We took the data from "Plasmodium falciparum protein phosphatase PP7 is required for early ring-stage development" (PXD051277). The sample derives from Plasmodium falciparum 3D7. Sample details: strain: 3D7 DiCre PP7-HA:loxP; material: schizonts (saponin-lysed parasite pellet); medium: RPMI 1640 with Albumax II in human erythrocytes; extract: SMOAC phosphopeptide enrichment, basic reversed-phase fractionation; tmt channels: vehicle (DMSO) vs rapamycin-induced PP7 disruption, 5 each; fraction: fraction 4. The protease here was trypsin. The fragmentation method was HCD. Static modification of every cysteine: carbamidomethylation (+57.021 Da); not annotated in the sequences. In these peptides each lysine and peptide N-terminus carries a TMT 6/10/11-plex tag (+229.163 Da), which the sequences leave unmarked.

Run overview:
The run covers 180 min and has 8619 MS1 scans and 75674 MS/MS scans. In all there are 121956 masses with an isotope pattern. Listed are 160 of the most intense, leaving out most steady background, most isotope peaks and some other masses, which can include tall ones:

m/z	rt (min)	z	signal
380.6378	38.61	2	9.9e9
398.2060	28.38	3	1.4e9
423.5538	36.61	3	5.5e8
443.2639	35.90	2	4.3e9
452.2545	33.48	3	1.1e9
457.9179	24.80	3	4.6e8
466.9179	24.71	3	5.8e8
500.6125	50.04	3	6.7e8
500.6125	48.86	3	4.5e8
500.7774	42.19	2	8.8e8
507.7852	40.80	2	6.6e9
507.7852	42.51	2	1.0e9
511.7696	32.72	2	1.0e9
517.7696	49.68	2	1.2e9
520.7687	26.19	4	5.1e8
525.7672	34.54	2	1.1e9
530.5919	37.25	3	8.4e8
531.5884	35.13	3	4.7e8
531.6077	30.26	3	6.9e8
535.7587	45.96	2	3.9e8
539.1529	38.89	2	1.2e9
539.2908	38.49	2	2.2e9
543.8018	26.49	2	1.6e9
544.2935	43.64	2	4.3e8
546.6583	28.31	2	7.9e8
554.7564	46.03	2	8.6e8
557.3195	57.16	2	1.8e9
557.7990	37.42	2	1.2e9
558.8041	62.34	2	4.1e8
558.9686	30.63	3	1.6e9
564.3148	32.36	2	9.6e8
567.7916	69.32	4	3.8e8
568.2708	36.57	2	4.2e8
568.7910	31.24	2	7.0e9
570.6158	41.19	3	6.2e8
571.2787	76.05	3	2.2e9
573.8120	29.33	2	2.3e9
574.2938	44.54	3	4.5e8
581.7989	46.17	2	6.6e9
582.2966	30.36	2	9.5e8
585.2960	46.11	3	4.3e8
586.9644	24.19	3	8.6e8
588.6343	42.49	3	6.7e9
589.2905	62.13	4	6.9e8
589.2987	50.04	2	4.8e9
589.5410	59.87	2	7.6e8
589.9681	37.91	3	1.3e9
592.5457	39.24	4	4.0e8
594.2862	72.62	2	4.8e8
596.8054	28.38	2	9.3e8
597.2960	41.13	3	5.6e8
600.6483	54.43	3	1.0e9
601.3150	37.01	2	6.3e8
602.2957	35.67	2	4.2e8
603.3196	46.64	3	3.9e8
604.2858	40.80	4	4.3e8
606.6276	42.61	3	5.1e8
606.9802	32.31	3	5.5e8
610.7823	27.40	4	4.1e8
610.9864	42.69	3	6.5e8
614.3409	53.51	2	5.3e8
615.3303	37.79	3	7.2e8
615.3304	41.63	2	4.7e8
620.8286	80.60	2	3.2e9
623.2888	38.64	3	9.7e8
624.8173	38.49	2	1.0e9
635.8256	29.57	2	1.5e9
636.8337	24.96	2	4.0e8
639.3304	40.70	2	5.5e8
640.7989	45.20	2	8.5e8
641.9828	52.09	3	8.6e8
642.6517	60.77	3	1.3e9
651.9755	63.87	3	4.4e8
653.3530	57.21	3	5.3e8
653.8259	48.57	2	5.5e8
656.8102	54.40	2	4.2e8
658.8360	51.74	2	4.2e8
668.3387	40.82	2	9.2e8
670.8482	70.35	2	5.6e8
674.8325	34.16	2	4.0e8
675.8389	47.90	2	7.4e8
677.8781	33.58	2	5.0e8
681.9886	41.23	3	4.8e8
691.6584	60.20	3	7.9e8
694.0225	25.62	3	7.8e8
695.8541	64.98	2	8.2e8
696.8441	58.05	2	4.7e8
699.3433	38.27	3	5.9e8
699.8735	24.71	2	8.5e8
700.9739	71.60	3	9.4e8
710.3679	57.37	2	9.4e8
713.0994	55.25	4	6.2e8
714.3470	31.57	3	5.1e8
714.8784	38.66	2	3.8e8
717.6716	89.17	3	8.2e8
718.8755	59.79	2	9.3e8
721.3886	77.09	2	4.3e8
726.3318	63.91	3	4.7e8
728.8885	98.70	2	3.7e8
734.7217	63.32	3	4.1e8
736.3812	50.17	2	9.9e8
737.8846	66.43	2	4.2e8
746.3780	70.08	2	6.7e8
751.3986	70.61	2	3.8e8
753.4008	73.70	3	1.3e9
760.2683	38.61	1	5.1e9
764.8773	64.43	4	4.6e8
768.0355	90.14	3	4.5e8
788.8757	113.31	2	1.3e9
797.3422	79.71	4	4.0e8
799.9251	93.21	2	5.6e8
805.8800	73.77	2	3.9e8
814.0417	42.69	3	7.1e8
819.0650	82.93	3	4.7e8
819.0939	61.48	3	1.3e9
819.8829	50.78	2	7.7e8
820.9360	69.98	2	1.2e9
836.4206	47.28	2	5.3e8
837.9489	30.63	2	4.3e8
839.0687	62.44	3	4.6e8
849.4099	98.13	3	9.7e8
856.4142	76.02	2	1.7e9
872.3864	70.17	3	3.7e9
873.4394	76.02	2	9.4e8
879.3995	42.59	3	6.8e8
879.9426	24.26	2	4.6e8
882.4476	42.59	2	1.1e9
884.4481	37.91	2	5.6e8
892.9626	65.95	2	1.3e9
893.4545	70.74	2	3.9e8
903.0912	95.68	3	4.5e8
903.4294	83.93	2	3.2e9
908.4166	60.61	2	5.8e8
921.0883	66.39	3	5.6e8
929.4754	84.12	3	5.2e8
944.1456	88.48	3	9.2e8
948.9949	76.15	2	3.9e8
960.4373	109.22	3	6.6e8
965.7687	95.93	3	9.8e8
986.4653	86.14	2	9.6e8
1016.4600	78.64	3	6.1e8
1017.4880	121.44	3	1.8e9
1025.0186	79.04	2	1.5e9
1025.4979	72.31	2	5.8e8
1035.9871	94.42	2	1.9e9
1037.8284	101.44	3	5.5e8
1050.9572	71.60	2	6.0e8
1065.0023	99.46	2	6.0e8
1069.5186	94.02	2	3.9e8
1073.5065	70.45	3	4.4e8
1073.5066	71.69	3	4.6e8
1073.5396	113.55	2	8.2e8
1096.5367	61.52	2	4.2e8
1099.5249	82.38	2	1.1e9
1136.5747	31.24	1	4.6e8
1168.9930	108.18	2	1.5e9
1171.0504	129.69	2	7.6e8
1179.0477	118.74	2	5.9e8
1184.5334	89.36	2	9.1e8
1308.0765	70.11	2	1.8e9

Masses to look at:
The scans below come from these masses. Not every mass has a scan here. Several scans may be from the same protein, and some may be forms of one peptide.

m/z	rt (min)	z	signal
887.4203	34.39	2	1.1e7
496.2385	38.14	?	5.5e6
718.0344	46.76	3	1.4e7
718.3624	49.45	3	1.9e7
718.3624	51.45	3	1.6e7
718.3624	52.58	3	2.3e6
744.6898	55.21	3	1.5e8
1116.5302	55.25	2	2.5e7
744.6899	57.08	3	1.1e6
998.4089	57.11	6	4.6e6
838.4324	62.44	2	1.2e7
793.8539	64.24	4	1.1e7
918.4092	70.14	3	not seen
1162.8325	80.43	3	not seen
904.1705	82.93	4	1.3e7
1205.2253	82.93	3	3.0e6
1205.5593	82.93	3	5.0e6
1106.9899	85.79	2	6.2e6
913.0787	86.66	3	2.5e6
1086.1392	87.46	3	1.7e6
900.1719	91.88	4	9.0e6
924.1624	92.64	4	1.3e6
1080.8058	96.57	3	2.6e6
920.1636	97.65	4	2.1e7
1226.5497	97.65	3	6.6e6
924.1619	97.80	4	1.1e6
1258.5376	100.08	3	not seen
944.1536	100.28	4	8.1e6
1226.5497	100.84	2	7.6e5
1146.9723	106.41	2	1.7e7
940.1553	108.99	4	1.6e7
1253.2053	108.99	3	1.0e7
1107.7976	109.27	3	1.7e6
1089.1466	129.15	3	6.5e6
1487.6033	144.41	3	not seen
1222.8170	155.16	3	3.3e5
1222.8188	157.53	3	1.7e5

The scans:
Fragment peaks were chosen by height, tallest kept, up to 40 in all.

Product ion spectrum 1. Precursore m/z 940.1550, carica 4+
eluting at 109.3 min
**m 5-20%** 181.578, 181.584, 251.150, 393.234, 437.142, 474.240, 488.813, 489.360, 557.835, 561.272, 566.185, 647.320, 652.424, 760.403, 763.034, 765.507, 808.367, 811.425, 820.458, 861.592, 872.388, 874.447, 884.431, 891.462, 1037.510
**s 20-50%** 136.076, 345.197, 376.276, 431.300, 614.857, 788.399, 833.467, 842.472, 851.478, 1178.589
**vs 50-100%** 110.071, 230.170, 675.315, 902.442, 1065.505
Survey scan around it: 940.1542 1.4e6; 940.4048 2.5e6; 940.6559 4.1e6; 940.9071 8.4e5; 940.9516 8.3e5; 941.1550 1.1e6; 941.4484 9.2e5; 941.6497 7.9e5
Putative peptide: DESNLNYLHS[Phospho]DDEVFMDNS[Phospho]S[Phospho]DQKK - fairly high, 90%
Protein: PH domain-containing protein (PF3D7_1141300, Q8IHV2)
Interpreted peaks: imm. H at 110.07 | imm. Y at 136.08 | intact tag at 230.17 | LH internal at 251.15 | b1 at 345.20 | y1 at 376.28 | y3 2+ at 431.30 | b2 at 474.24 | y4 2+ at 488.81 | b3 at 561.27 | a4 at 647.32 | b4 at 675.32 | a5 at 760.40 | b5 at 788.40 | y3 at 861.59 | b13-H3PO4 2+ at 872.39 | a6 at 874.45 | b6-H2O at 884.43 | b6 at 902.44 | a7 at 1037.51 | b7 at 1065.51 | b8 at 1178.59

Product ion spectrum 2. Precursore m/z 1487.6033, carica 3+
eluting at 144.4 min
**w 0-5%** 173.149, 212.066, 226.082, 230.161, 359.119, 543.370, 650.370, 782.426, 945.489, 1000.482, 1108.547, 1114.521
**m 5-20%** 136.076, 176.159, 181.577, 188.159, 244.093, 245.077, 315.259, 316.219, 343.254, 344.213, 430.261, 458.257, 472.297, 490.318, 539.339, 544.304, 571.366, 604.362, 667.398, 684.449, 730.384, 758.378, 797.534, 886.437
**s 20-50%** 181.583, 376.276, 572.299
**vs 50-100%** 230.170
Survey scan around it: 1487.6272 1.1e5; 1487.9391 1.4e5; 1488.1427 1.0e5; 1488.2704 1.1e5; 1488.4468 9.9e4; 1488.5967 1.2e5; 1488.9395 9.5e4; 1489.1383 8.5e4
Putative peptide: none found

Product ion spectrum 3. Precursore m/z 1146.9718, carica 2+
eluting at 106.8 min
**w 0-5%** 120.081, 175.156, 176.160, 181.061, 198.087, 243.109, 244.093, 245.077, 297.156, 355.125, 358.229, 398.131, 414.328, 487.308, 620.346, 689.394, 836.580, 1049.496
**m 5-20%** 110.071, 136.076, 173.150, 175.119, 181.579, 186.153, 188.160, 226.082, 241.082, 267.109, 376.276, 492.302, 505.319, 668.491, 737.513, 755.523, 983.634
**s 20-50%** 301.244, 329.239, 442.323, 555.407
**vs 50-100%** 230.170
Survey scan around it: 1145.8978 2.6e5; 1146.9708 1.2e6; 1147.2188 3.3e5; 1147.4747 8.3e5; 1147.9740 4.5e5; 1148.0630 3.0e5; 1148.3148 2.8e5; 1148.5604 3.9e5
Putative peptide: VYS[Phospho]S[Phospho]NDEYYYDEK - very low, 15%; else VYSS[Phospho]NDEY[Phospho]YYDEK - very low, 15%; else VYS[Phospho]SNDEY[Phospho]YYDEK - very low, 10%; else VYSSNDEY[Phospho]Y[Phospho]YDEK - very low, 5%
Protein: PH domain-containing protein (PF3D7_1141300, Q8IHV2), if the peptide is right
Interpreted peaks for the first candidate: imm. Y at 136.08 | intact tag at 230.17 | a1 at 301.24 | b1 at 329.24 | y1 at 376.28 | y2-H2O at 487.31 | b2 at 492.30 | y2 at 505.32 | y3 at 620.35

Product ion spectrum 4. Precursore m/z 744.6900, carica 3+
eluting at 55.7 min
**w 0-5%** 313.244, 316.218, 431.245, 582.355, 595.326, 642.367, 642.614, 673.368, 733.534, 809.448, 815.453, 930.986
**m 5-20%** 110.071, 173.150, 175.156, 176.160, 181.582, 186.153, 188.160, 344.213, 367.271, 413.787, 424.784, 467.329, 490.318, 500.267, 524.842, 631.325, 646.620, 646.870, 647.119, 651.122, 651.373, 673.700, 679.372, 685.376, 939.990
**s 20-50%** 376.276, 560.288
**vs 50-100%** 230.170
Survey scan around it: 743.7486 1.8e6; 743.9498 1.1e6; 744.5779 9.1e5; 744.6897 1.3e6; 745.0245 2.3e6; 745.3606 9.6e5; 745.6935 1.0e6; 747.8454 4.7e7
Putative peptide: NSS[Phospho]Y[Phospho]NNLSDDKK - low, 60%; else NSS[Phospho]YNNLS[Phospho]DDKK - very low, 30%; else NSSY[Phospho]NNLS[Phospho]DDKK - very low, 10%
Protein: PH domain-containing protein (PF3D7_1141300, Q8IHV2)
Interpreted peaks for the first candidate: intact tag at 230.17 | a1 at 316.22 | b1 at 344.21 | y2 2+ at 367.27 | y1 at 376.28 | y3 2+ at 424.78 | b2 at 431.25 | b3-H3PO4 at 500.27 | y6 2+ at 582.36 | y2 at 733.53

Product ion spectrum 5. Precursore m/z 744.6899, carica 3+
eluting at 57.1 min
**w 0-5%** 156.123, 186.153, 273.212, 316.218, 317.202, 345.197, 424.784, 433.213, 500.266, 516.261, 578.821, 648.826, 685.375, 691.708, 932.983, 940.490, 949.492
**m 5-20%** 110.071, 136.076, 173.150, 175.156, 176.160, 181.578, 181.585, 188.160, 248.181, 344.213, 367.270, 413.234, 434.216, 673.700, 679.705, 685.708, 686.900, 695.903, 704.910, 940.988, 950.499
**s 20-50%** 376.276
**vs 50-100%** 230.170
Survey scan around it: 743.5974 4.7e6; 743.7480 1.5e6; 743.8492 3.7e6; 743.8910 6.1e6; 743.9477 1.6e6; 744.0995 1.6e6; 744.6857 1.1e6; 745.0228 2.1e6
Putative peptide: NS[Phospho]SYNNLS[Phospho]DDKK - low, 55%; else NS[Phospho]SY[Phospho]NNLSDDKK - very low, 25%; else NSS[Phospho]YNNLS[Phospho]DDKK - very low, 10%
Protein: PH domain-containing protein (PF3D7_1141300, Q8IHV2)
Interpreted peaks for the first candidate: imm. Y at 136.08 | intact tag at 230.17 | a1 at 316.22 | b1 at 344.21 | y2 2+ at 367.27 | y1 at 376.28 | b2-H3PO4 at 413.23 | y3 2+ at 424.78 | b3-H3PO4 at 500.27

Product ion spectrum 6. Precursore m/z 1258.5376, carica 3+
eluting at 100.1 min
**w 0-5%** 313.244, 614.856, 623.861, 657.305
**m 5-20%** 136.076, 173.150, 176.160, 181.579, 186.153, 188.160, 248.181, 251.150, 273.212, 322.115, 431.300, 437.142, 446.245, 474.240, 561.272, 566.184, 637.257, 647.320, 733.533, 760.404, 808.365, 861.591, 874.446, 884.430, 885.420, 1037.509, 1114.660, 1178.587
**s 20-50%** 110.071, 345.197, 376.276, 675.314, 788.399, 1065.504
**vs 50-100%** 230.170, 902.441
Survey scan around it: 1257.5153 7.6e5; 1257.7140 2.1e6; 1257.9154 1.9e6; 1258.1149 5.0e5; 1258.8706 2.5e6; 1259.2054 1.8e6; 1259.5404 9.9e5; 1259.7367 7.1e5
Against scan 1, this peptide measures about 16.00 Da heavier. Recurring here: scan 1's b4, b5, b6, b7, b8, y1, y3 and y3 2+.
Putative peptide: DESNLNYLHS[Phospho]DDEVFM[Oxidation]DNS[Phospho]S[Phospho]DQKK - medium, 80%
Protein: PH domain-containing protein (PF3D7_1141300, Q8IHV2), if the peptide is right
Interpreted peaks: imm. H at 110.07 | imm. Y at 136.08 | intact tag at 230.17 | LH internal at 251.15 | b1 at 345.20 | y1 at 376.28 | y3 2+ at 431.30 | a2 at 446.25 | b2 at 474.24 | b3 at 561.27 | a4 at 647.32 | b4-H2O at 657.31 | b4 at 675.31 | y2 at 733.53 | a5 at 760.40 | b5 at 788.40 | y3 at 861.59 | a6 at 874.45 | b6-H2O at 884.43 | b6-NH3 at 885.42 | b6 at 902.44 | a7 at 1037.51 | b7 at 1065.50 | b8 at 1178.59

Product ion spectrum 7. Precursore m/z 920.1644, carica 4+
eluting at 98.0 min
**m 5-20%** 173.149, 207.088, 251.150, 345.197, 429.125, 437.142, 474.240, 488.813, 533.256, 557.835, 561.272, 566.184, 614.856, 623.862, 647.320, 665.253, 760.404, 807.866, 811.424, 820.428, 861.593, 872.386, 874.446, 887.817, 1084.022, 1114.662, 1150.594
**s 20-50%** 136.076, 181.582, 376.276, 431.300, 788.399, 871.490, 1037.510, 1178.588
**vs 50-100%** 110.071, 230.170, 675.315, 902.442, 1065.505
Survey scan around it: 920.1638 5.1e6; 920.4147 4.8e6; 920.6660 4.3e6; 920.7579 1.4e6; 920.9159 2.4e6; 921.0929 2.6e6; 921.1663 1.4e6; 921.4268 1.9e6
Relative to scan 1, this peptide measures about 79.96 Da lighter. Shared peaks include scan 1's b5, b6, b7, b8, y1, y3, y3 2+ and y4 2+.
Putative peptide: DESNLNYLHS[Phospho]DDEVFMDNSS[Phospho]DQKK - low, 55%; else DESNLNYLHS[Phospho]DDEVFMDNS[Phospho]SDQKK - low, 45%
Protein: PH domain-containing protein (PF3D7_1141300, Q8IHV2)
Interpreted peaks for the first candidate: imm. H at 110.07 | imm. Y at 136.08 | intact tag at 230.17 | LH internal at 251.15 | b1 at 345.20 | y1 at 376.28 | y3 2+ at 431.30 | b2 at 474.24 | y4 2+ at 488.81 | b3 at 561.27 | y7-H3PO4 2+ at 623.86 | a4 at 647.32 | b4 at 675.32 | a5 at 760.40 | b5 at 788.40 | b12-H3PO4 2+ at 807.87 | y10-H3PO4 2+ at 820.43 | y3 at 861.59 | b13-H3PO4 2+ at 872.39 | a6 at 874.45 | b6 at 902.44 | a7 at 1037.51 | b7 at 1065.51 | a8 at 1150.59 | b8 at 1178.59

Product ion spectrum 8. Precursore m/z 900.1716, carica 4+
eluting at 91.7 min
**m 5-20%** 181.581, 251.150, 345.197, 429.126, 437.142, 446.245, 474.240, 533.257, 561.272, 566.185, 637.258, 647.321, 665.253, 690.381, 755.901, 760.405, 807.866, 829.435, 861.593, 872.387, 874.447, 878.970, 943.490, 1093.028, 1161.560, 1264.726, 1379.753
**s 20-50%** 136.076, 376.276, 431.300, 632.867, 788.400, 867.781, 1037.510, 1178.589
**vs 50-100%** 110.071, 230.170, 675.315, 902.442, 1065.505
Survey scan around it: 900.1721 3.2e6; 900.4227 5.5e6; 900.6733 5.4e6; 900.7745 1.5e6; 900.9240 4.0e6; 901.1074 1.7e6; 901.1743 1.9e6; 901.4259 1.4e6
Compared with scan 1, this peptide measures about 159.93 Da lighter. Recurring here: that scan's b4, b5, b6, b7, b8, y1, y3 and y3 2+.
Putative peptide: DESNLNYLHS[Phospho]DDEVFMDNSSDQKK - high, 99%
Protein: PH domain-containing protein (PF3D7_1141300, Q8IHV2)
Interpreted peaks: imm. H at 110.07 | imm. Y at 136.08 | intact tag at 230.17 | LH internal at 251.15 | b1 at 345.20 | y1 at 376.28 | y3 2+ at 431.30 | a2 at 446.25 | b2 at 474.24 | b3 at 561.27 | y7 2+ at 632.87 | a4 at 647.32 | b4 at 675.32 | y8 2+ at 690.38 | y9 2+ at 755.90 | a5 at 760.41 | b5 at 788.40 | b12-H3PO4 2+ at 807.87 | y10 2+ at 829.44 | y3 at 861.59 | b13-H3PO4 2+ at 872.39 | a6 at 874.45 | y11 2+ at 878.97 | b6 at 902.44 | y12 2+ at 943.49 | a7 at 1037.51 | b7 at 1065.51 | y15-H3PO4 2+ at 1093.03 | b8-NH3 at 1161.56 | b8 at 1178.59 | y7 at 1264.73 | y8 at 1379.75

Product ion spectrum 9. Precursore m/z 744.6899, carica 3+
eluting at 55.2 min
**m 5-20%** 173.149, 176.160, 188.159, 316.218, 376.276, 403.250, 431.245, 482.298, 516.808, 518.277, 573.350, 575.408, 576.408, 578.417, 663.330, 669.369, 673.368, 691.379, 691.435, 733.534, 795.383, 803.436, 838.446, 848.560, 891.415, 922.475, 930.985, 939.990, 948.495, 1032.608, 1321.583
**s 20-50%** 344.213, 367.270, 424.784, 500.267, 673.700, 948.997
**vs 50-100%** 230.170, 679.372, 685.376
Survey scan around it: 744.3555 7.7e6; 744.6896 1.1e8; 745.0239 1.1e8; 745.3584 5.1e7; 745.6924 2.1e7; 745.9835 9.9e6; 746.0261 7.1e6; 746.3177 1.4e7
Putative peptide: NSS[Phospho]YNNLS[Phospho]DDKK - fairly high, 95%
Protein: PH domain-containing protein (PF3D7_1141300, Q8IHV2)
Interpreted peaks: intact tag at 230.17 | a1 at 316.22 | b1 at 344.21 | y2 2+ at 367.27 | y1 at 376.28 | a2 at 403.25 | y3 2+ at 424.78 | b2 at 431.25 | y4 2+ at 482.30 | b3-H3PO4 at 500.27 | y5-H3PO4 2+ at 516.81 | y6-H3PO4 2+ at 573.35 | b4-H3PO4 at 663.33 | y2 at 733.53 | y3 at 848.56 | b6-H3PO4 at 891.42 | y5-H3PO4 at 1032.61

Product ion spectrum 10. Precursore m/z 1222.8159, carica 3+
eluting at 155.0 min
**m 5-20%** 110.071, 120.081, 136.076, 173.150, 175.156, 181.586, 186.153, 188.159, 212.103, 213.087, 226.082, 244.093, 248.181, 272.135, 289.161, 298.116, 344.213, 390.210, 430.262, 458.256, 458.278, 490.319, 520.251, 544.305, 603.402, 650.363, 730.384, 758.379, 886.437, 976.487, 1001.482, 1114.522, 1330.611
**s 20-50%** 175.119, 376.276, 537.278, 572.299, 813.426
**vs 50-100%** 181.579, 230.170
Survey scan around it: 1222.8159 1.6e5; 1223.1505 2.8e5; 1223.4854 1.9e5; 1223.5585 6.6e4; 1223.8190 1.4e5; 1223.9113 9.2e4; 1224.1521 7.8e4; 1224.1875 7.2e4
Putative peptide: NNNWQNNS[Phospho]FQNNSS[Phospho]ES[Phospho]NNQYYIFTNR - very low, 30%; else NNNWQNNS[Phospho]FQNNS[Phospho]SES[Phospho]NNQYYIFTNR - very low, 30%; else NNNWQNNS[Phospho]FQNNS[Phospho]S[Phospho]ESNNQYYIFTNR - very low, 20%; else NNNWQNNSFQNNS[Phospho]S[Phospho]ES[Phospho]NNQYYIFTNR - very low, 10%
Protein: PH domain-containing protein (PF3D7_1141300, Q8IHV2)
Interpreted peaks for the first candidate: imm. F at 120.08 | imm. Y at 136.08 | y1 at 175.12 | intact tag at 230.17 | y2-NH3 at 272.14 | y2 at 289.16 | b1 at 344.21 | y3 at 390.21 | a2 at 430.26 | b2 at 458.26 | y4-NH3 at 520.25 | y4 at 537.28 | a3 at 544.31 | b3 at 572.30 | y5 at 650.36 | a4 at 730.38 | b4 at 758.38 | y6 at 813.43 | b5 at 886.44 | y7 at 976.49 | b7 at 1114.52 | b9-H3PO4 at 1330.61

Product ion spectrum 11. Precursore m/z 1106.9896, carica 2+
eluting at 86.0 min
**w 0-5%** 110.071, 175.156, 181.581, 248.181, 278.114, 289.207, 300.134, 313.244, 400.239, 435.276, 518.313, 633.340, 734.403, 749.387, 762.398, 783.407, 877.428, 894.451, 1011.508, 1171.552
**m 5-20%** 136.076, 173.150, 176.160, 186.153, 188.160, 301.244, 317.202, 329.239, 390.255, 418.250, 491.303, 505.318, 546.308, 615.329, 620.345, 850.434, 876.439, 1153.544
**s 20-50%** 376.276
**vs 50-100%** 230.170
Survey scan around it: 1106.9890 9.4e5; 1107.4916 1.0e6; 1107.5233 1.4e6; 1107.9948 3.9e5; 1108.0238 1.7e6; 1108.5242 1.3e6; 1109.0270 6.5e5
Putative peptide: VYSS[Phospho]NDEYYYDEK - low, 45%; else VYS[Phospho]SNDEYYYDEK - low, 45%
Protein: PH domain-containing protein (PF3D7_1141300, Q8IHV2)
Interpreted peaks for the first candidate: imm. Y at 136.08 | intact tag at 230.17 | a1 at 301.24 | b1 at 329.24 | y1 at 376.28 | y2 at 505.32 | y3 at 620.35 | b5-H3PO4 at 762.40 | y4 at 783.41 | b6-H3PO4 at 877.43

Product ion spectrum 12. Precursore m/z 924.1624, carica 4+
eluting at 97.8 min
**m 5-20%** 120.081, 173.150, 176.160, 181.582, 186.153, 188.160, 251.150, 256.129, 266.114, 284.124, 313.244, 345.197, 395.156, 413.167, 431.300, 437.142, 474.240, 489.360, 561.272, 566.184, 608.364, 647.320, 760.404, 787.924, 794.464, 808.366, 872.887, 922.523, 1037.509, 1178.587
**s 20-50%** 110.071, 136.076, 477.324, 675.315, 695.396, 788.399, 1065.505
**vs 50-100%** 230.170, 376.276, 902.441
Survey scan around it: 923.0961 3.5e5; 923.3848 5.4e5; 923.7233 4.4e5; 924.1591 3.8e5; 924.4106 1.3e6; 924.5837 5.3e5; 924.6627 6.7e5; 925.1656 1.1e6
Putative peptide: DESNLNYLHS[Phospho]DDEVFM[Oxidation]DNSS[Phospho]DQKK - very low, 35%; else DESNLNYLHS[Phospho]DDEVFM[Oxidation]DNS[Phospho]SDQKK - very low, 35%; else DESNLNYLHSDDEVFM[Oxidation]DNS[Phospho]S[Phospho]DQKK - very low, 20%
Protein: PH domain-containing protein (PF3D7_1141300, Q8IHV2)
Interpreted peaks for the first candidate: imm. H at 110.07 | imm. F at 120.08 | imm. Y at 136.08 | intact tag at 230.17 | LH internal at 251.15 | b1 at 345.20 | y1 at 376.28 | y3 2+ at 431.30 | b2 at 474.24 | b3 at 561.27 | a4 at 647.32 | b4 at 675.32 | a5 at 760.40 | b5 at 788.40 | b6 at 902.44 | a7 at 1037.51 | b7 at 1065.51 | b8 at 1178.59

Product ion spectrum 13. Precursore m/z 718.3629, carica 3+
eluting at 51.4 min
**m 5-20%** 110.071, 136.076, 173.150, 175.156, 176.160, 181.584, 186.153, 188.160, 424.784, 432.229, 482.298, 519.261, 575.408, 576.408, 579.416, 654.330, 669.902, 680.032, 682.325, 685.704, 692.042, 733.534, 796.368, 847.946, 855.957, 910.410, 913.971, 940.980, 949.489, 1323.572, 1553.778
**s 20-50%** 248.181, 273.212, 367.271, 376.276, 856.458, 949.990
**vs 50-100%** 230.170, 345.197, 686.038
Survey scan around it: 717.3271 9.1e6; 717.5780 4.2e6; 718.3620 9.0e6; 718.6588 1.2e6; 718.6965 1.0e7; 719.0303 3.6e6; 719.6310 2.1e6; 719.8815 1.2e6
Compared with scan 9, the neutral mass is about 78.98 Da lighter. The peaks in common include scan 9's y1, y2, y2 2+, y3 2+ and y4 2+.
Putative peptide: N[Deamidated]S[Phospho]SYNNLSDDKK - low, 55%
Protein: PH domain-containing protein (PF3D7_1141300, Q8IHV2), if the peptide is right
Interpreted peaks: imm. Y at 136.08 | intact tag at 230.17 | b1 at 345.20 | y2 2+ at 367.27 | y1 at 376.28 | y3 2+ at 424.78 | y4 2+ at 482.30 | precursor-H3PO4 3+ at 685.70 | y2 at 733.53 | y11-H3PO4 2+ at 855.96

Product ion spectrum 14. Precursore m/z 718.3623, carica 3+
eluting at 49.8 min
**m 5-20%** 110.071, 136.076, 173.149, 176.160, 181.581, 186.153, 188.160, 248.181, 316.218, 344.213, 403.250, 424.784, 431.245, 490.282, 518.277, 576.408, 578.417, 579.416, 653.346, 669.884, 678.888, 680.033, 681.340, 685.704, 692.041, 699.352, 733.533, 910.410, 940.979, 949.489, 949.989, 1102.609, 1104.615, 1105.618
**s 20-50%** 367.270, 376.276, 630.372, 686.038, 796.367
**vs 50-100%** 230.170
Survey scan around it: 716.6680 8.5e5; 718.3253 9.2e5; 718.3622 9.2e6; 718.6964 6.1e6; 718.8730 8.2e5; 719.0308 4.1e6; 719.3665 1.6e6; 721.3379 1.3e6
Putative peptide: NSSYNNLS[Phospho]DDKK as its M+1 isotope - very low, 15%; else NSSY[Phospho]NN[Deamidated]LSDDKK - very low, 10%; else NSSY[Phospho]N[Deamidated]NLSDDKK - very low, 5%
Protein: PH domain-containing protein (PF3D7_1141300, Q8IHV2), if the peptide is right
Interpreted peaks for the first candidate: imm. Y at 136.08 | intact tag at 230.17 | a1 at 316.22 | b1 at 344.21 | y2 2+ at 367.27 | y1 at 376.28 | a2 at 403.25 | y3 2+ at 424.78 | b2 at 431.25 | a3 at 490.28 | b3 at 518.28 | y7-H3PO4 2+ at 630.37 | a4 at 653.35 | b4 at 681.34 | y2 at 733.53

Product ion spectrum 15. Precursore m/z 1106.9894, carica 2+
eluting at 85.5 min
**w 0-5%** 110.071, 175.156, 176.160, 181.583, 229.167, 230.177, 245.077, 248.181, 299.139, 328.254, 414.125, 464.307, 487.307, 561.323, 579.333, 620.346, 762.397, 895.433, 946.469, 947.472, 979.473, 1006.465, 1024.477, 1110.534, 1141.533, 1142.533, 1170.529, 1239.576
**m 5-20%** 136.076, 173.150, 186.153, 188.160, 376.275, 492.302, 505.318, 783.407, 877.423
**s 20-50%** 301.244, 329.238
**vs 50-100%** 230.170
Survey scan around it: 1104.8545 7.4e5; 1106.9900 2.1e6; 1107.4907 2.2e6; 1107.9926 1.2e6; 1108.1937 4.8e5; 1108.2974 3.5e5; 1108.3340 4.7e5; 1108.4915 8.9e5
Putative peptide: VYSS[Phospho]NDEYYYDEK - low, 45%; else VYSSNDEY[Phospho]YYDEK - low, 40%; else VYS[Phospho]SNDEYYYDEK - very low, 10%
Protein: PH domain-containing protein (PF3D7_1141300, Q8IHV2)
Interpreted peaks for the first candidate: imm. Y at 136.08 | intact tag at 230.17 | DE internal at 245.08 | a1 at 301.24 | b1 at 329.24 | y1 at 376.28 | a2 at 464.31 | y2-H2O at 487.31 | b2 at 492.30 | y2 at 505.32 | b3-H2O at 561.32 | b3 at 579.33 | y3 at 620.35 | b5-H3PO4 at 762.40 | y4 at 783.41 | b6-H3PO4 at 877.42 | y5 at 946.47 | y5 13C at 947.47 | b7-H3PO4 at 1006.47

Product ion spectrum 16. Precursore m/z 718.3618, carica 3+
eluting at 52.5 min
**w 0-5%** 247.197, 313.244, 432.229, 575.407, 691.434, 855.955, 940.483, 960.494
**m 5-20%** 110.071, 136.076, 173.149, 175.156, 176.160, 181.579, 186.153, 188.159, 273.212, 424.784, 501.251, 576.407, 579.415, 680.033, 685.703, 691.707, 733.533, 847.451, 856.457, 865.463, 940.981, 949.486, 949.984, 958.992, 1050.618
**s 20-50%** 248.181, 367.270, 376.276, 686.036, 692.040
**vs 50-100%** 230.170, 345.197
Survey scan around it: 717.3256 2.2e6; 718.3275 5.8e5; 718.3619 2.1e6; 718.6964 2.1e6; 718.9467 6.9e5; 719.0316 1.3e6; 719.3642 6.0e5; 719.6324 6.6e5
Compared with scan 9, the neutral mass is about 78.98 Da lighter. Shared peaks include scan 9's y1, y2, y2 2+ and y3 2+.
Putative peptide: N[Deamidated]S[Phospho]SYNNLSDDKK - low, 50%
Protein: PH domain-containing protein (PF3D7_1141300, Q8IHV2), if the peptide is right
Interpreted peaks: imm. Y at 136.08 | intact tag at 230.17 | b1 at 345.20 | y2 2+ at 367.27 | y1 at 376.28 | y3 2+ at 424.78 | b3-H3PO4 at 501.25 | precursor-H3PO4 3+ at 685.70 | y2 at 733.53 | y11-H3PO4 2+ at 855.96 | y11-H3PO4 2+ 13C at 856.46 | y5 at 1050.62

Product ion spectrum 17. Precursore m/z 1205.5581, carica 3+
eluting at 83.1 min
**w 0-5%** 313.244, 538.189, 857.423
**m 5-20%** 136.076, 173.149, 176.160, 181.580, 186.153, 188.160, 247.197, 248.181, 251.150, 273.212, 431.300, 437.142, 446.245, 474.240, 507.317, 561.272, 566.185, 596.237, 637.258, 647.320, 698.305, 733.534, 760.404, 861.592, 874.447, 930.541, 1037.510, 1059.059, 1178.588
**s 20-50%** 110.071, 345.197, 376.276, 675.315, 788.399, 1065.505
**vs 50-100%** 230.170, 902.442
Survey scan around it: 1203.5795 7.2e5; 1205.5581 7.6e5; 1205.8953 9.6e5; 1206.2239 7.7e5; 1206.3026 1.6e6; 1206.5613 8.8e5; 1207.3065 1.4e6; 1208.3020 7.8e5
Putative peptide: DESNLNYLHS[Phospho]DDEVFM[Oxidation]DNSSDQKK as its M+1 isotope - low, 55%; else DESNLNYLHSDDEVFM[Oxidation]DNS[Phospho]SDQKK as its M+1 isotope - very low, 20%; else DESNLNYLHSDDEVFM[Oxidation]DNSS[Phospho]DQKK as its M+1 isotope - very low, 15%
Protein: PH domain-containing protein (PF3D7_1141300, Q8IHV2)
Interpreted peaks for the first candidate: imm. H at 110.07 | imm. Y at 136.08 | intact tag at 230.17 | LH internal at 251.15 | b1 at 345.20 | y1 at 376.28 | y3 2+ at 431.30 | a2 at 446.25 | b2 at 474.24 | b3 at 561.27 | a4 at 647.32 | b4 at 675.32 | y2 at 733.53 | a5 at 760.40 | b5 at 788.40 | y3 at 861.59 | a6 at 874.45 | b6 at 902.44 | a7 at 1037.51 | b7 at 1065.51 | b8 at 1178.59

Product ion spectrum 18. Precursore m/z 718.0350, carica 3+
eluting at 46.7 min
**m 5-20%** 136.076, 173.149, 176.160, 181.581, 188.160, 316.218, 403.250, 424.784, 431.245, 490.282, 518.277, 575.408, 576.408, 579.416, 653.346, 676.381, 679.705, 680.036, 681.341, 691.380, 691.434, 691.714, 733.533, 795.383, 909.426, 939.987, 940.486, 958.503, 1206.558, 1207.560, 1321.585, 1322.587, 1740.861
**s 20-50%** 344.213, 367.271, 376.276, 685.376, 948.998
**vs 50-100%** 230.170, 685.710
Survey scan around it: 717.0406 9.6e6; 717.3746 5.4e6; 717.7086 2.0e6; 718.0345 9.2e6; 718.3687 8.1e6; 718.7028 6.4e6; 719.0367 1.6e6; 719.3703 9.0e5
Compared with scan 9, the neutral mass is about 79.96 Da lighter. The peaks in common include that scan's b1, b2, y1, y2, y2 2+ and y3 2+.
Putative peptide: NSSYNNLS[Phospho]DDKK - high, 99%
Protein: PH domain-containing protein (PF3D7_1141300, Q8IHV2)
Interpreted peaks: imm. Y at 136.08 | intact tag at 230.17 | a1 at 316.22 | b1 at 344.21 | y2 2+ at 367.27 | y1 at 376.28 | a2 at 403.25 | y3 2+ at 424.78 | b2 at 431.25 | a3 at 490.28 | b3 at 518.28 | a4 at 653.35 | b4 at 681.34 | precursor-H3PO4 3+ at 685.38 | y2 at 733.53 | b5 at 795.38 | b6 at 909.43 | b9-H3PO4 at 1206.56 | b9-H3PO4 13C at 1207.56 | b10-H3PO4 at 1321.59 | b10-H3PO4 13C at 1322.59

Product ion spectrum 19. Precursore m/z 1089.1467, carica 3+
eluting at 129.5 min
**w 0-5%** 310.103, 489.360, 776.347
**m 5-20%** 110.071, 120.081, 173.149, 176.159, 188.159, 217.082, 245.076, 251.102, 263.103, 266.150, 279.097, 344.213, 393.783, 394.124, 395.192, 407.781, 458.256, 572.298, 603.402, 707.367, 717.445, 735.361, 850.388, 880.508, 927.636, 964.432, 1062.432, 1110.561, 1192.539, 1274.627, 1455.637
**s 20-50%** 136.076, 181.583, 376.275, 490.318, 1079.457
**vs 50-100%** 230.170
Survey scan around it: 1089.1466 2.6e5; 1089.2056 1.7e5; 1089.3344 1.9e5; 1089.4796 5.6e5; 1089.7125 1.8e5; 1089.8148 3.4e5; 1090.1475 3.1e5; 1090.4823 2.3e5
Putative peptide: NNNYDNDIFDEES[Phospho]IYDDYNINK - low, 60%; else NNNYDNDIFDEESIY[Phospho]DDYNINK - low, 40%
Protein: PH domain-containing protein (PF3D7_1141300, Q8IHV2)
Interpreted peaks for the first candidate: imm. F at 120.08 | imm. Y at 136.08 | DE-CO internal at 217.08 | intact tag at 230.17 | DE internal at 245.08 | YD-CO internal at 251.10 | FD internal at 263.10 | YD internal at 279.10 | b1 at 344.21 | y1 at 376.28 | YDD internal at 394.12 | b2 at 458.26 | y2 at 490.32 | b3 at 572.30 | y3 at 603.40 | a4 at 707.37 | y4 at 717.45 | b4 at 735.36 | b5 at 850.39 | y5 at 880.51 | b6 at 964.43 | b7-NH3 at 1062.43 | b7 at 1079.46 | y7 at 1110.56 | b8 at 1192.54

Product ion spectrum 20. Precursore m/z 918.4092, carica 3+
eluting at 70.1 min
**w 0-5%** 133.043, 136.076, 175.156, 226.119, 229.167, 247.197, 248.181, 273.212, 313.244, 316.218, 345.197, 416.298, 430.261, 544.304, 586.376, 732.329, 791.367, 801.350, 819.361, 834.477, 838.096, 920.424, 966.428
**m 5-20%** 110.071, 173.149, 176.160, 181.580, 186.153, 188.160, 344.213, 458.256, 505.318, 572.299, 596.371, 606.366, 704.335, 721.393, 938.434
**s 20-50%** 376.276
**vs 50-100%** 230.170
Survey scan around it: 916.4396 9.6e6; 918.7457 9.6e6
Putative peptide: NNNCSFM[Oxidation]S[Phospho]S[Phospho]DKLDTEK - high, 98%
Protein: PH domain-containing protein (PF3D7_1141300, Q8IHV2)
Interpreted peaks: imm. C(cam) at 133.04 | intact tag at 230.17 | a1 at 316.22 | b1 at 344.21 | y1 at 376.28 | a2 at 430.26 | b2 at 458.26 | y2 at 505.32 | a3 at 544.30 | b3 at 572.30 | DKL internal at 586.38 | y6 2+ at 596.37 | y3 at 606.37 | a4 at 704.34 | y4 at 721.39 | b4 at 732.33 | a5 at 791.37 | b5-H2O at 801.35 | b5 at 819.36 | y5 at 834.48 | a6 at 938.43 | b6 at 966.43

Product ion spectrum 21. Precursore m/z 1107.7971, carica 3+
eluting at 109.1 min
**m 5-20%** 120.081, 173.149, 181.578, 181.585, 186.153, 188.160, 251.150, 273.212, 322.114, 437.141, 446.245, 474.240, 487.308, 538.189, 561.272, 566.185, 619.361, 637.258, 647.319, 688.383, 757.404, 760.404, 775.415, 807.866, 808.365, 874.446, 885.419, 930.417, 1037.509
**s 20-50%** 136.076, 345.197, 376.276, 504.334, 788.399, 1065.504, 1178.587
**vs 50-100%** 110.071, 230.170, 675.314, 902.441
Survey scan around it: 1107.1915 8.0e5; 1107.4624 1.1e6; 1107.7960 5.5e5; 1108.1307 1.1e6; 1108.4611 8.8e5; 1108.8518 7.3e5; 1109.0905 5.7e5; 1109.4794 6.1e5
Putative peptide: DESNLNYLHS[Phospho]DDEVFMDNSS[Phospho]DQK as its M+1 isotope - medium, 80%; else DESNLNYLHS[Phospho]DDEVFMDNS[Phospho]SDQK as its M+1 isotope - very low, 20%
Protein: PH domain-containing protein (PF3D7_1141300, Q8IHV2)
Interpreted peaks for the first candidate: imm. H at 110.07 | imm. F at 120.08 | imm. Y at 136.08 | intact tag at 230.17 | LH internal at 251.15 | b1 at 345.20 | y1 at 376.28 | a2 at 446.25 | b2 at 474.24 | y2-NH3 at 487.31 | y2 at 504.33 | b3 at 561.27 | y3 at 619.36 | a4 at 647.32 | b4 at 675.31 | y4-H3PO4 at 688.38 | a5 at 760.40 | y5-H3PO4 at 775.42 | b5 at 788.40 | b12-H3PO4 2+ at 807.87 | b12-H3PO4 2+ 13C at 808.37 | a6 at 874.45 | b6-NH3 at 885.42 | b6 at 902.44 | a7 at 1037.51 | b7 at 1065.50 | b8 at 1178.59

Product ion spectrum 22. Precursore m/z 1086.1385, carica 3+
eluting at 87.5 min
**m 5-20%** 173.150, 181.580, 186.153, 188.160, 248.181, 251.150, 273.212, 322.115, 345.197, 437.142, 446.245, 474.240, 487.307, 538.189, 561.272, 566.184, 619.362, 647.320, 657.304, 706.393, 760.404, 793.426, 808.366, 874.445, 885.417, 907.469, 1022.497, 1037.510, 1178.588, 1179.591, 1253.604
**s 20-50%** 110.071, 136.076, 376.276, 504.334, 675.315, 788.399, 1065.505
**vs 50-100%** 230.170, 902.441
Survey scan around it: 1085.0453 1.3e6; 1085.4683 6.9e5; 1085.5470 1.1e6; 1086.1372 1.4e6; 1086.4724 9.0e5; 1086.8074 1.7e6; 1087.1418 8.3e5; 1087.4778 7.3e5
Against scan 8, this peptide measures about 341.26 Da lighter. Shared peaks include that scan's b2, b3, b4, b5, b6, b7, b8 and y1.
Putative peptide: DESNLNYLHS[Phospho]DDEVFM[Oxidation]DNSSDQK - high, 99%
Protein: PH domain-containing protein (PF3D7_1141300, Q8IHV2)
Interpreted peaks: imm. H at 110.07 | imm. Y at 136.08 | intact tag at 230.17 | LH internal at 251.15 | b1 at 345.20 | y1 at 376.28 | a2 at 446.25 | b2 at 474.24 | y2-NH3 at 487.31 | y2 at 504.33 | b3 at 561.27 | y3 at 619.36 | a4 at 647.32 | b4-H2O at 657.30 | b4 at 675.32 | y4 at 706.39 | a5 at 760.40 | b5 at 788.40 | y5 at 793.43 | a6 at 874.45 | b6-NH3 at 885.42 | b6 at 902.44 | y6 at 907.47 | y7 at 1022.50 | a7 at 1037.51 | b7 at 1065.51 | b8 at 1178.59 | b8 13C at 1179.59

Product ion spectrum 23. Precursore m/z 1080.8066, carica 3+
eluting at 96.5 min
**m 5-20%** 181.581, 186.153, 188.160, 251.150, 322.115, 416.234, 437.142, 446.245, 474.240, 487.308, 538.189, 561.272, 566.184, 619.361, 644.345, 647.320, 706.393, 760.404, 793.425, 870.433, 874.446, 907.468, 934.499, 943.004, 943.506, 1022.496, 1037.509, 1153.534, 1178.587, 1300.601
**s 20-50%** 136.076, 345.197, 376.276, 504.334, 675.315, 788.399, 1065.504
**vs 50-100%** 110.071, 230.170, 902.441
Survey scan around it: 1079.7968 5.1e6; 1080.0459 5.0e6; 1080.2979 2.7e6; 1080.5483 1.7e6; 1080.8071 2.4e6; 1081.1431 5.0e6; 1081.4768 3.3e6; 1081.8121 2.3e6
Against scan 22, this peptide measures about 16.00 Da lighter. Recurring here: that scan's b8, y1, y2, y3, y4, y5, y6 and y7.
Putative peptide: DESNLNYLHS[Phospho]DDEVFMDNSSDQK - high, 99%
Protein: PH domain-containing protein (PF3D7_1141300, Q8IHV2)
Interpreted peaks: imm. H at 110.07 | imm. Y at 136.08 | intact tag at 230.17 | LH internal at 251.15 | b1 at 345.20 | y1 at 376.28 | a2 at 446.25 | b2 at 474.24 | y2-NH3 at 487.31 | y2 at 504.33 | b3 at 561.27 | y3 at 619.36 | a4 at 647.32 | b4 at 675.32 | y4 at 706.39 | a5 at 760.40 | b5 at 788.40 | y5 at 793.43 | a6 at 874.45 | b6 at 902.44 | y6 at 907.47 | y7 at 1022.50 | a7 at 1037.51 | b7 at 1065.50 | y8 at 1153.53 | b8 at 1178.59 | y9 at 1300.60

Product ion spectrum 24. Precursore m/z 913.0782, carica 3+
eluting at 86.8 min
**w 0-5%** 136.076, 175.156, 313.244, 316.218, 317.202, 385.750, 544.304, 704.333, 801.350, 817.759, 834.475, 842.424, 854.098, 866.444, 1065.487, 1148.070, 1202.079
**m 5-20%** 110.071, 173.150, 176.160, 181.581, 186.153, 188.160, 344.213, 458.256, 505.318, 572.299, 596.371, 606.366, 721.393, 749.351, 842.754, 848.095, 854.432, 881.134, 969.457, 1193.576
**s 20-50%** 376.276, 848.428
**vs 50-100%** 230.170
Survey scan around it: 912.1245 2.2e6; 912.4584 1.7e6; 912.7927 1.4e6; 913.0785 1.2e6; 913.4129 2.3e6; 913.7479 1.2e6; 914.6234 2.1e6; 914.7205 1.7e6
Putative peptide: NNNCS[Phospho]FMS[Phospho]SDKLDTEK - low, 50%; else NNNCS[Phospho]FMSS[Phospho]DKLDTEK - low, 40%; else NNNCSFMS[Phospho]S[Phospho]DKLDTEK - very low, 10%
Protein: PH domain-containing protein (PF3D7_1141300, Q8IHV2)
Interpreted peaks for the first candidate: intact tag at 230.17 | a1 at 316.22 | b1 at 344.21 | y1 at 376.28 | b2 at 458.26 | y2 at 505.32 | a3 at 544.30 | b3 at 572.30 | y6 2+ at 596.37 | y3 at 606.37 | y4 at 721.39 | b5-H3PO4 at 801.35 | y5 at 834.48

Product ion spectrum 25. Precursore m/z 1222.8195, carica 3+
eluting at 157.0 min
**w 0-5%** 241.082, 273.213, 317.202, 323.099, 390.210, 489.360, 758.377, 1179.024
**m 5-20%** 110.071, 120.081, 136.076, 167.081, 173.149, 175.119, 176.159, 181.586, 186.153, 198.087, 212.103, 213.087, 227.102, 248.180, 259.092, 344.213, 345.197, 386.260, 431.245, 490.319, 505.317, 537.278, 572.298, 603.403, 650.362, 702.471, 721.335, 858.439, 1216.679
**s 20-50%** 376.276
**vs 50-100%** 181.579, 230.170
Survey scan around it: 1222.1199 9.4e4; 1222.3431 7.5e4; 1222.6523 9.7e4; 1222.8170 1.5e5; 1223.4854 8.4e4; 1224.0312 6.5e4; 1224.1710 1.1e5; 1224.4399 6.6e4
Putative peptide: NNNWQNNS[Phospho]FQNNSS[Phospho]ES[Phospho]NNQYYIFTNR - very low, 10%; else NNNWQNNS[Phospho]FQNNS[Phospho]SES[Phospho]NNQYYIFTNR - very low, 10%; else NNNWQNNS[Phospho]FQNNSSES[Phospho]NNQY[Phospho]YIFTNR - very low, 5%; else NNNWQNNS[Phospho]FQNNS[Phospho]S[Phospho]ESNNQYYIFTNR - very low, 5%
Protein: PH domain-containing protein (PF3D7_1141300, Q8IHV2), if the peptide is right
Interpreted peaks for the first candidate: imm. F at 120.08 | imm. Y at 136.08 | y1 at 175.12 | intact tag at 230.17 | b1 at 344.21 | y3 at 390.21 | y4 at 537.28 | b3 at 572.30 | y5 at 650.36 | b4 at 758.38

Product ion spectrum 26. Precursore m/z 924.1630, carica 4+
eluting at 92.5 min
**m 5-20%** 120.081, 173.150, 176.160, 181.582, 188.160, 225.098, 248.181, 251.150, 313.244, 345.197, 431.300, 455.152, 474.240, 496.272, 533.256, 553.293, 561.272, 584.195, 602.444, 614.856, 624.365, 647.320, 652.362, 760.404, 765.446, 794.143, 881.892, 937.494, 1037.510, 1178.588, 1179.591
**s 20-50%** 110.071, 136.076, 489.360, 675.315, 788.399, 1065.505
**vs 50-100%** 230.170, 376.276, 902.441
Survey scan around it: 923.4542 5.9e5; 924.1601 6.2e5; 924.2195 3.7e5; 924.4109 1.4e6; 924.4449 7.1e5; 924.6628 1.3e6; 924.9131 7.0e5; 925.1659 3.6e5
Putative peptide: DESNLNYLHS[Phospho]DDEVFM[Oxidation]DNSS[Phospho]DQKK - low, 40%; else DESNLNYLHS[Phospho]DDEVFM[Oxidation]DNS[Phospho]SDQKK - very low, 35%; else DESNLNYLHSDDEVFM[Oxidation]DNS[Phospho]S[Phospho]DQKK - very low, 20%
Protein: PH domain-containing protein (PF3D7_1141300, Q8IHV2)
Interpreted peaks for the first candidate: imm. H at 110.07 | imm. F at 120.08 | imm. Y at 136.08 | intact tag at 230.17 | LH internal at 251.15 | b1 at 345.20 | y1 at 376.28 | y3 2+ at 431.30 | b2 at 474.24 | b3 at 561.27 | a4 at 647.32 | b4 at 675.32 | a5 at 760.40 | b5 at 788.40 | b6 at 902.44 | a7 at 1037.51 | b7 at 1065.51 | b8 at 1178.59 | b8 13C at 1179.59

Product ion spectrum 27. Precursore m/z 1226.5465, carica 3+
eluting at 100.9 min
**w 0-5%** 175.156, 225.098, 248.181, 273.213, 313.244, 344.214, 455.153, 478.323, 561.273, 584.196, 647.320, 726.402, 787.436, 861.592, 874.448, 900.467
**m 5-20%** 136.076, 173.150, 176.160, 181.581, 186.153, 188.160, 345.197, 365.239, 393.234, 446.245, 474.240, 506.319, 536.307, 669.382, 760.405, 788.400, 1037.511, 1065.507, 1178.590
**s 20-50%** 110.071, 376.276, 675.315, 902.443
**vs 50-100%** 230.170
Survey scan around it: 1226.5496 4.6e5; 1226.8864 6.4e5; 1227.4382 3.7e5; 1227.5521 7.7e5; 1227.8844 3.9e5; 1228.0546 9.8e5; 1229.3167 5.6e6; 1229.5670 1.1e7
Putative peptide: DESNLNYLHS[Phospho]DDEVFMDNSS[Phospho]DQKK - very low, 35%; else DESNLNYLHS[Phospho]DDEVFMDNS[Phospho]SDQKK - very low, 30%; else DESNLNYLHSDDEVFMDNS[Phospho]S[Phospho]DQKK - very low, 25%
Protein: PH domain-containing protein (PF3D7_1141300, Q8IHV2)
Interpreted peaks for the first candidate: imm. H at 110.07 | imm. Y at 136.08 | intact tag at 230.17 | b1 at 345.20 | y1 at 376.28 | a2 at 446.25 | b2 at 474.24 | b3 at 561.27 | a4 at 647.32 | b4 at 675.32 | a5 at 760.41 | b5 at 788.40 | y3 at 861.59 | a6 at 874.45 | b6 at 902.44 | a7 at 1037.51 | b7 at 1065.51 | b8 at 1178.59

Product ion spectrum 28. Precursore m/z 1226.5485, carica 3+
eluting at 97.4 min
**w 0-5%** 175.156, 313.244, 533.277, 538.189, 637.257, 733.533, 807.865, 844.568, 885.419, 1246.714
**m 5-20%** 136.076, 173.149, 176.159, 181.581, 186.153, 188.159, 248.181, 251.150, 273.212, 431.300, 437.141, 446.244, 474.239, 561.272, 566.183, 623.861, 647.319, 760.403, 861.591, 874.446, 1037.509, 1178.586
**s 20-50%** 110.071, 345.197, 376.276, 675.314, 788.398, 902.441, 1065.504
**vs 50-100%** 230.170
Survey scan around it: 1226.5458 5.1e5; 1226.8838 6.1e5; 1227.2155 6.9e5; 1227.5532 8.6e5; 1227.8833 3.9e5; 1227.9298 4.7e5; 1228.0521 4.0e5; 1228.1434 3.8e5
Relative to scan 8, the neutral mass is about 79.97 Da heavier. The peaks in common include scan 8's b4, b5, b6, b7, b8, y1, y3 and y3 2+.
Putative peptide: DESNLNYLHS[Phospho]DDEVFMDNS[Phospho]SDQKK - medium, 70%; else DESNLNYLHS[Phospho]DDEVFMDNSS[Phospho]DQKK - very low, 30%
Protein: PH domain-containing protein (PF3D7_1141300, Q8IHV2)
Interpreted peaks for the first candidate: imm. H at 110.07 | imm. Y at 136.08 | intact tag at 230.17 | LH internal at 251.15 | b1 at 345.20 | y1 at 376.28 | y3 2+ at 431.30 | a2 at 446.24 | b2 at 474.24 | a3 at 533.28 | b3 at 561.27 | y7-H3PO4 2+ at 623.86 | a4 at 647.32 | b4 at 675.31 | y2 at 733.53 | a5 at 760.40 | b5 at 788.40 | b12-H3PO4 2+ at 807.87 | y3-NH3 at 844.57 | y3 at 861.59 | a6 at 874.45 | b6-NH3 at 885.42 | b6 at 902.44 | a7 at 1037.51 | b7 at 1065.50 | b8 at 1178.59 | y7-H3PO4 at 1246.71

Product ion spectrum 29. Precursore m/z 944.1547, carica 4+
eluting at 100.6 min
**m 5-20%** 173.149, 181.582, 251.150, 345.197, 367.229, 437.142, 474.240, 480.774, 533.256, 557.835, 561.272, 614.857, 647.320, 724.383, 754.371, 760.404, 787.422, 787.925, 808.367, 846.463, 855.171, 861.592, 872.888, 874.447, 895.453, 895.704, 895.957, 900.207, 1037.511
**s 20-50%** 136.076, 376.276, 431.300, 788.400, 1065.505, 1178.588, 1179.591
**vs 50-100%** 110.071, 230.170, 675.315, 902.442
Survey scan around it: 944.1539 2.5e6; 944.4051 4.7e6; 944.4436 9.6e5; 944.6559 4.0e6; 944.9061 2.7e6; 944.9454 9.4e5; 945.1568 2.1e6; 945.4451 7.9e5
Relative to scan 1, this peptide measures about 16.00 Da heavier. Shared peaks include scan 1's b4, b5, b6, b7, b8, y1, y3 and y3 2+.
Putative peptide: DESNLNYLHS[Phospho]DDEVFM[Oxidation]DNS[Phospho]S[Phospho]DQKK - medium, 80%
Protein: PH domain-containing protein (PF3D7_1141300, Q8IHV2), if the peptide is right
Interpreted peaks: imm. H at 110.07 | imm. Y at 136.08 | intact tag at 230.17 | LH internal at 251.15 | b1 at 345.20 | y1 at 376.28 | y3 2+ at 431.30 | b2 at 474.24 | b3 at 561.27 | a4 at 647.32 | b4 at 675.32 | a5 at 760.40 | b5 at 788.40 | y3 at 861.59 | a6 at 874.45 | b6 at 902.44 | a7 at 1037.51 | b7 at 1065.51 | b8 at 1178.59 | b8 13C at 1179.59

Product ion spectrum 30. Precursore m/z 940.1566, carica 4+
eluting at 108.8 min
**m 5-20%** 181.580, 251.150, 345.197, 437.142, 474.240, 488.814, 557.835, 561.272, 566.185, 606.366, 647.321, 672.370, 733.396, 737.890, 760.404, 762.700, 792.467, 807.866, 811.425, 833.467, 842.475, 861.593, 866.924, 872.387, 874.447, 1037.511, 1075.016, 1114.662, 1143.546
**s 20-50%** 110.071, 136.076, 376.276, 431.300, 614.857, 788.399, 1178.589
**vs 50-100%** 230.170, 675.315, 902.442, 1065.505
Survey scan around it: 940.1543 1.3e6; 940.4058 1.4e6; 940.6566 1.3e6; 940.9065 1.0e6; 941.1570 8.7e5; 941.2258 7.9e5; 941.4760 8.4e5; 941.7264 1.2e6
Same precursor as scan 1. Shared peaks include that scan's b5, b6, b7, b8, y1, y3, y3 2+ and y4 2+.
Putative peptide: DESNLNYLHS[Phospho]DDEVFMDNS[Phospho]S[Phospho]DQKK - fairly high, 95%
Protein: PH domain-containing protein (PF3D7_1141300, Q8IHV2)
Interpreted peaks: imm. H at 110.07 | imm. Y at 136.08 | intact tag at 230.17 | LH internal at 251.15 | b1 at 345.20 | y1 at 376.28 | y3 2+ at 431.30 | b2 at 474.24 | y4 2+ at 488.81 | b3 at 561.27 | a4 at 647.32 | b4 at 675.32 | a5 at 760.40 | b5 at 788.40 | b12-H3PO4 2+ at 807.87 | y3 at 861.59 | b13-H3PO4 2+ at 872.39 | a6 at 874.45 | b6 at 902.44 | a7 at 1037.51 | b7 at 1065.51 | b8 at 1178.59

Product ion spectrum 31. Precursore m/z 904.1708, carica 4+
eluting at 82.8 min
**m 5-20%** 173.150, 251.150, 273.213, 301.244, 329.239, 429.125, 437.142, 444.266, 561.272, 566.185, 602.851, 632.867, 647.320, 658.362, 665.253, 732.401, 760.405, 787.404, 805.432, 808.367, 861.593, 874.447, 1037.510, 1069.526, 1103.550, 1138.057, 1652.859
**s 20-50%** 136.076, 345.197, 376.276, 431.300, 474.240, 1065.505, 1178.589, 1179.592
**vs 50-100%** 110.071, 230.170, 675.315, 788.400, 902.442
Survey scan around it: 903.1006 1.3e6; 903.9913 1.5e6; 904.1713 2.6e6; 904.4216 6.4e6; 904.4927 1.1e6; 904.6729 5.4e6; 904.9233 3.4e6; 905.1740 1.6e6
Compared with scan 8, the neutral mass is about 16.00 Da heavier. Shared peaks include scan 8's b5, b6, b7, b8, y1, y3, y3 2+ and y7 2+.
Putative peptide: DESNLNYLHS[Phospho]DDEVFM[Oxidation]DNSSDQKK - fairly high, 85%
Protein: PH domain-containing protein (PF3D7_1141300, Q8IHV2)
Interpreted peaks: imm. H at 110.07 | imm. Y at 136.08 | intact tag at 230.17 | LH internal at 251.15 | b1 at 345.20 | y1 at 376.28 | y3 2+ at 431.30 | b2 at 474.24 | b3 at 561.27 | y7 2+ at 632.87 | a4 at 647.32 | b4 at 675.32 | a5 at 760.41 | b5 at 788.40 | y3 at 861.59 | a6 at 874.45 | b6 at 902.44 | a7 at 1037.51 | b7 at 1065.51 | b8 at 1178.59 | b8 13C at 1179.59

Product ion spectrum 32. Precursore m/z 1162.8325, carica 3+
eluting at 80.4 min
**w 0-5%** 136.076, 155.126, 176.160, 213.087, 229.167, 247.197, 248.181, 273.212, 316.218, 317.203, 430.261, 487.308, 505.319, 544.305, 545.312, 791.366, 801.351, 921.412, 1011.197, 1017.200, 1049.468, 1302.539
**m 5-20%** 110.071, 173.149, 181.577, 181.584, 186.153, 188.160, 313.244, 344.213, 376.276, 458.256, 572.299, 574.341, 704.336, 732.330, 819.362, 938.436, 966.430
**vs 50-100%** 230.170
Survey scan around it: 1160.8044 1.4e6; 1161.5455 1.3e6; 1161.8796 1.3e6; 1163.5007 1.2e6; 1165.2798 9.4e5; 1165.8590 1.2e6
Against scan 20, this peptide measures about 733.27 Da heavier. Shared peaks include that scan's b1, b2, b3, b4, b5, b6, y1 and y2.
Putative peptide: NNNCSFM[Oxidation]S[Phospho]S[Phospho]DKLDT[Phospho]EKS[Phospho]EK - fairly high, 90%
Protein: PH domain-containing protein (PF3D7_1141300, Q8IHV2)
Interpreted peaks: intact tag at 230.17 | a1 at 316.22 | b1 at 344.21 | y1 at 376.28 | a2 at 430.26 | b2 at 458.26 | y2-H2O at 487.31 | y2 at 505.32 | a3 at 544.31 | b3 at 572.30 | y3-H3PO4 at 574.34 | a4 at 704.34 | b4 at 732.33 | a5 at 791.37 | b5-H2O at 801.35 | b5 at 819.36 | a6 at 938.44 | b6 at 966.43 | b7-CH4SO at 1049.47

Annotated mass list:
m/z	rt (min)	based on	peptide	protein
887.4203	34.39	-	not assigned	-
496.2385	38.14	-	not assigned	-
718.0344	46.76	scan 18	NSSYNNLS[Phospho]DDKK	PH domain-containing protein (Q8IHV2)
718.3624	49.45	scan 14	NSSYNNLS[Phospho]DDKK as its M+1 isotope (only a guess)	PH domain-containing protein (Q8IHV2), if the peptide is right
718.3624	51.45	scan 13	N[Deamidated]S[Phospho]SYNNLSDDKK (uncertain)	PH domain-containing protein (Q8IHV2), if the peptide is right
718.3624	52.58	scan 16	N[Deamidated]S[Phospho]SYNNLSDDKK (uncertain)	PH domain-containing protein (Q8IHV2), if the peptide is right
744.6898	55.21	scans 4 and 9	NSS[Phospho]YNNLS[Phospho]DDKK	PH domain-containing protein (Q8IHV2)
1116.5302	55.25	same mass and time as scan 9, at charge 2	NSS[Phospho]YNNLS[Phospho]DDKK	PH domain-containing protein (Q8IHV2)
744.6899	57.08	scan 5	NS[Phospho]SYNNLS[Phospho]DDKK (site uncertain)	PH domain-containing protein (Q8IHV2)
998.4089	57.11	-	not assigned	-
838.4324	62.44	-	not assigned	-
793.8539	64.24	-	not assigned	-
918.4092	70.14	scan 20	NNNCSFM[Oxidation]S[Phospho]S[Phospho]DKLDTEK	PH domain-containing protein (Q8IHV2)
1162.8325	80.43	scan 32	NNNCSFM[Oxidation]S[Phospho]S[Phospho]DKLDT[Phospho]EKS[Phospho]EK	PH domain-containing protein (Q8IHV2)
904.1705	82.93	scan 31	DESNLNYLHS[Phospho]DDEVFM[Oxidation]DNSSDQKK	PH domain-containing protein (Q8IHV2)
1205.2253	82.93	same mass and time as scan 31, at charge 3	DESNLNYLHS[Phospho]DDEVFM[Oxidation]DNSSDQKK	PH domain-containing protein (Q8IHV2)
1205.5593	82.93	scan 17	DESNLNYLHS[Phospho]DDEVFM[Oxidation]DNSSDQKK as its M+1 isotope (site uncertain)	PH domain-containing protein (Q8IHV2)
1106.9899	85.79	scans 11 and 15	VYSS[Phospho]NDEYYYDEK (site uncertain)	PH domain-containing protein (Q8IHV2)
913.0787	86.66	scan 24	NNNCS[Phospho]FMS[Phospho]SDKLDTEK (site uncertain)	PH domain-containing protein (Q8IHV2)
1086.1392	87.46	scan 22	DESNLNYLHS[Phospho]DDEVFM[Oxidation]DNSSDQK	PH domain-containing protein (Q8IHV2)
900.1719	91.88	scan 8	DESNLNYLHS[Phospho]DDEVFMDNSSDQKK	PH domain-containing protein (Q8IHV2)
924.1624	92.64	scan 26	DESNLNYLHS[Phospho]DDEVFM[Oxidation]DNSS[Phospho]DQKK (site uncertain)	PH domain-containing protein (Q8IHV2)
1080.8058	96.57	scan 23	DESNLNYLHS[Phospho]DDEVFMDNSSDQK	PH domain-containing protein (Q8IHV2)
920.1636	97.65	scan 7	DESNLNYLHS[Phospho]DDEVFMDNSS[Phospho]DQKK (site uncertain)	PH domain-containing protein (Q8IHV2)
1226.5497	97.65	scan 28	DESNLNYLHS[Phospho]DDEVFMDNS[Phospho]SDQKK (site uncertain)	PH domain-containing protein (Q8IHV2)
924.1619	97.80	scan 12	DESNLNYLHS[Phospho]DDEVFM[Oxidation]DNSS[Phospho]DQKK (site uncertain)	PH domain-containing protein (Q8IHV2)
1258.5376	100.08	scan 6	DESNLNYLHS[Phospho]DDEVFM[Oxidation]DNS[Phospho]S[Phospho]DQKK (uncertain)	PH domain-containing protein (Q8IHV2), if the peptide is right
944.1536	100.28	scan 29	DESNLNYLHS[Phospho]DDEVFM[Oxidation]DNS[Phospho]S[Phospho]DQKK (uncertain)	PH domain-containing protein (Q8IHV2), if the peptide is right
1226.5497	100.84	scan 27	DESNLNYLHS[Phospho]DDEVFMDNSS[Phospho]DQKK (site uncertain)	PH domain-containing protein (Q8IHV2)
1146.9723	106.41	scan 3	VYS[Phospho]S[Phospho]NDEYYYDEK (only a guess)	PH domain-containing protein (Q8IHV2), if the peptide is right
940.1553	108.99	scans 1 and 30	DESNLNYLHS[Phospho]DDEVFMDNS[Phospho]S[Phospho]DQKK	PH domain-containing protein (Q8IHV2)
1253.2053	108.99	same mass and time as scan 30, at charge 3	DESNLNYLHS[Phospho]DDEVFMDNS[Phospho]S[Phospho]DQKK	PH domain-containing protein (Q8IHV2)
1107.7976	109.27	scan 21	DESNLNYLHS[Phospho]DDEVFMDNSS[Phospho]DQK as its M+1 isotope (site uncertain)	PH domain-containing protein (Q8IHV2)
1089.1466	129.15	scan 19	NNNYDNDIFDEES[Phospho]IYDDYNINK (site uncertain)	PH domain-containing protein (Q8IHV2)
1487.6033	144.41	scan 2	not assigned	-
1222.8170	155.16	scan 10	NNNWQNNS[Phospho]FQNNSS[Phospho]ES[Phospho]NNQYYIFTNR (site uncertain)	PH domain-containing protein (Q8IHV2)
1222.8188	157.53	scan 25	NNNWQNNS[Phospho]FQNNSS[Phospho]ES[Phospho]NNQYYIFTNR (only a guess)	PH domain-containing protein (Q8IHV2), if the peptide is right

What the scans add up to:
- Scans 1, 4, 5, 7, 8, 9, 10, 11, 12, 15, 17, 18, 19, 20, 21, 22, 23, 24, 26, 27, 28, 30, 31 and 32: 8 peptides of PH domain-containing protein (PF3D7_1141300, Q8IHV2). These scans cover residues 49-80, 112-123, 142-163, 173-198 and 217-240 of its 1012 residues. Scans 3, 6, 13, 14, 16, 25 and 29 may belong here too.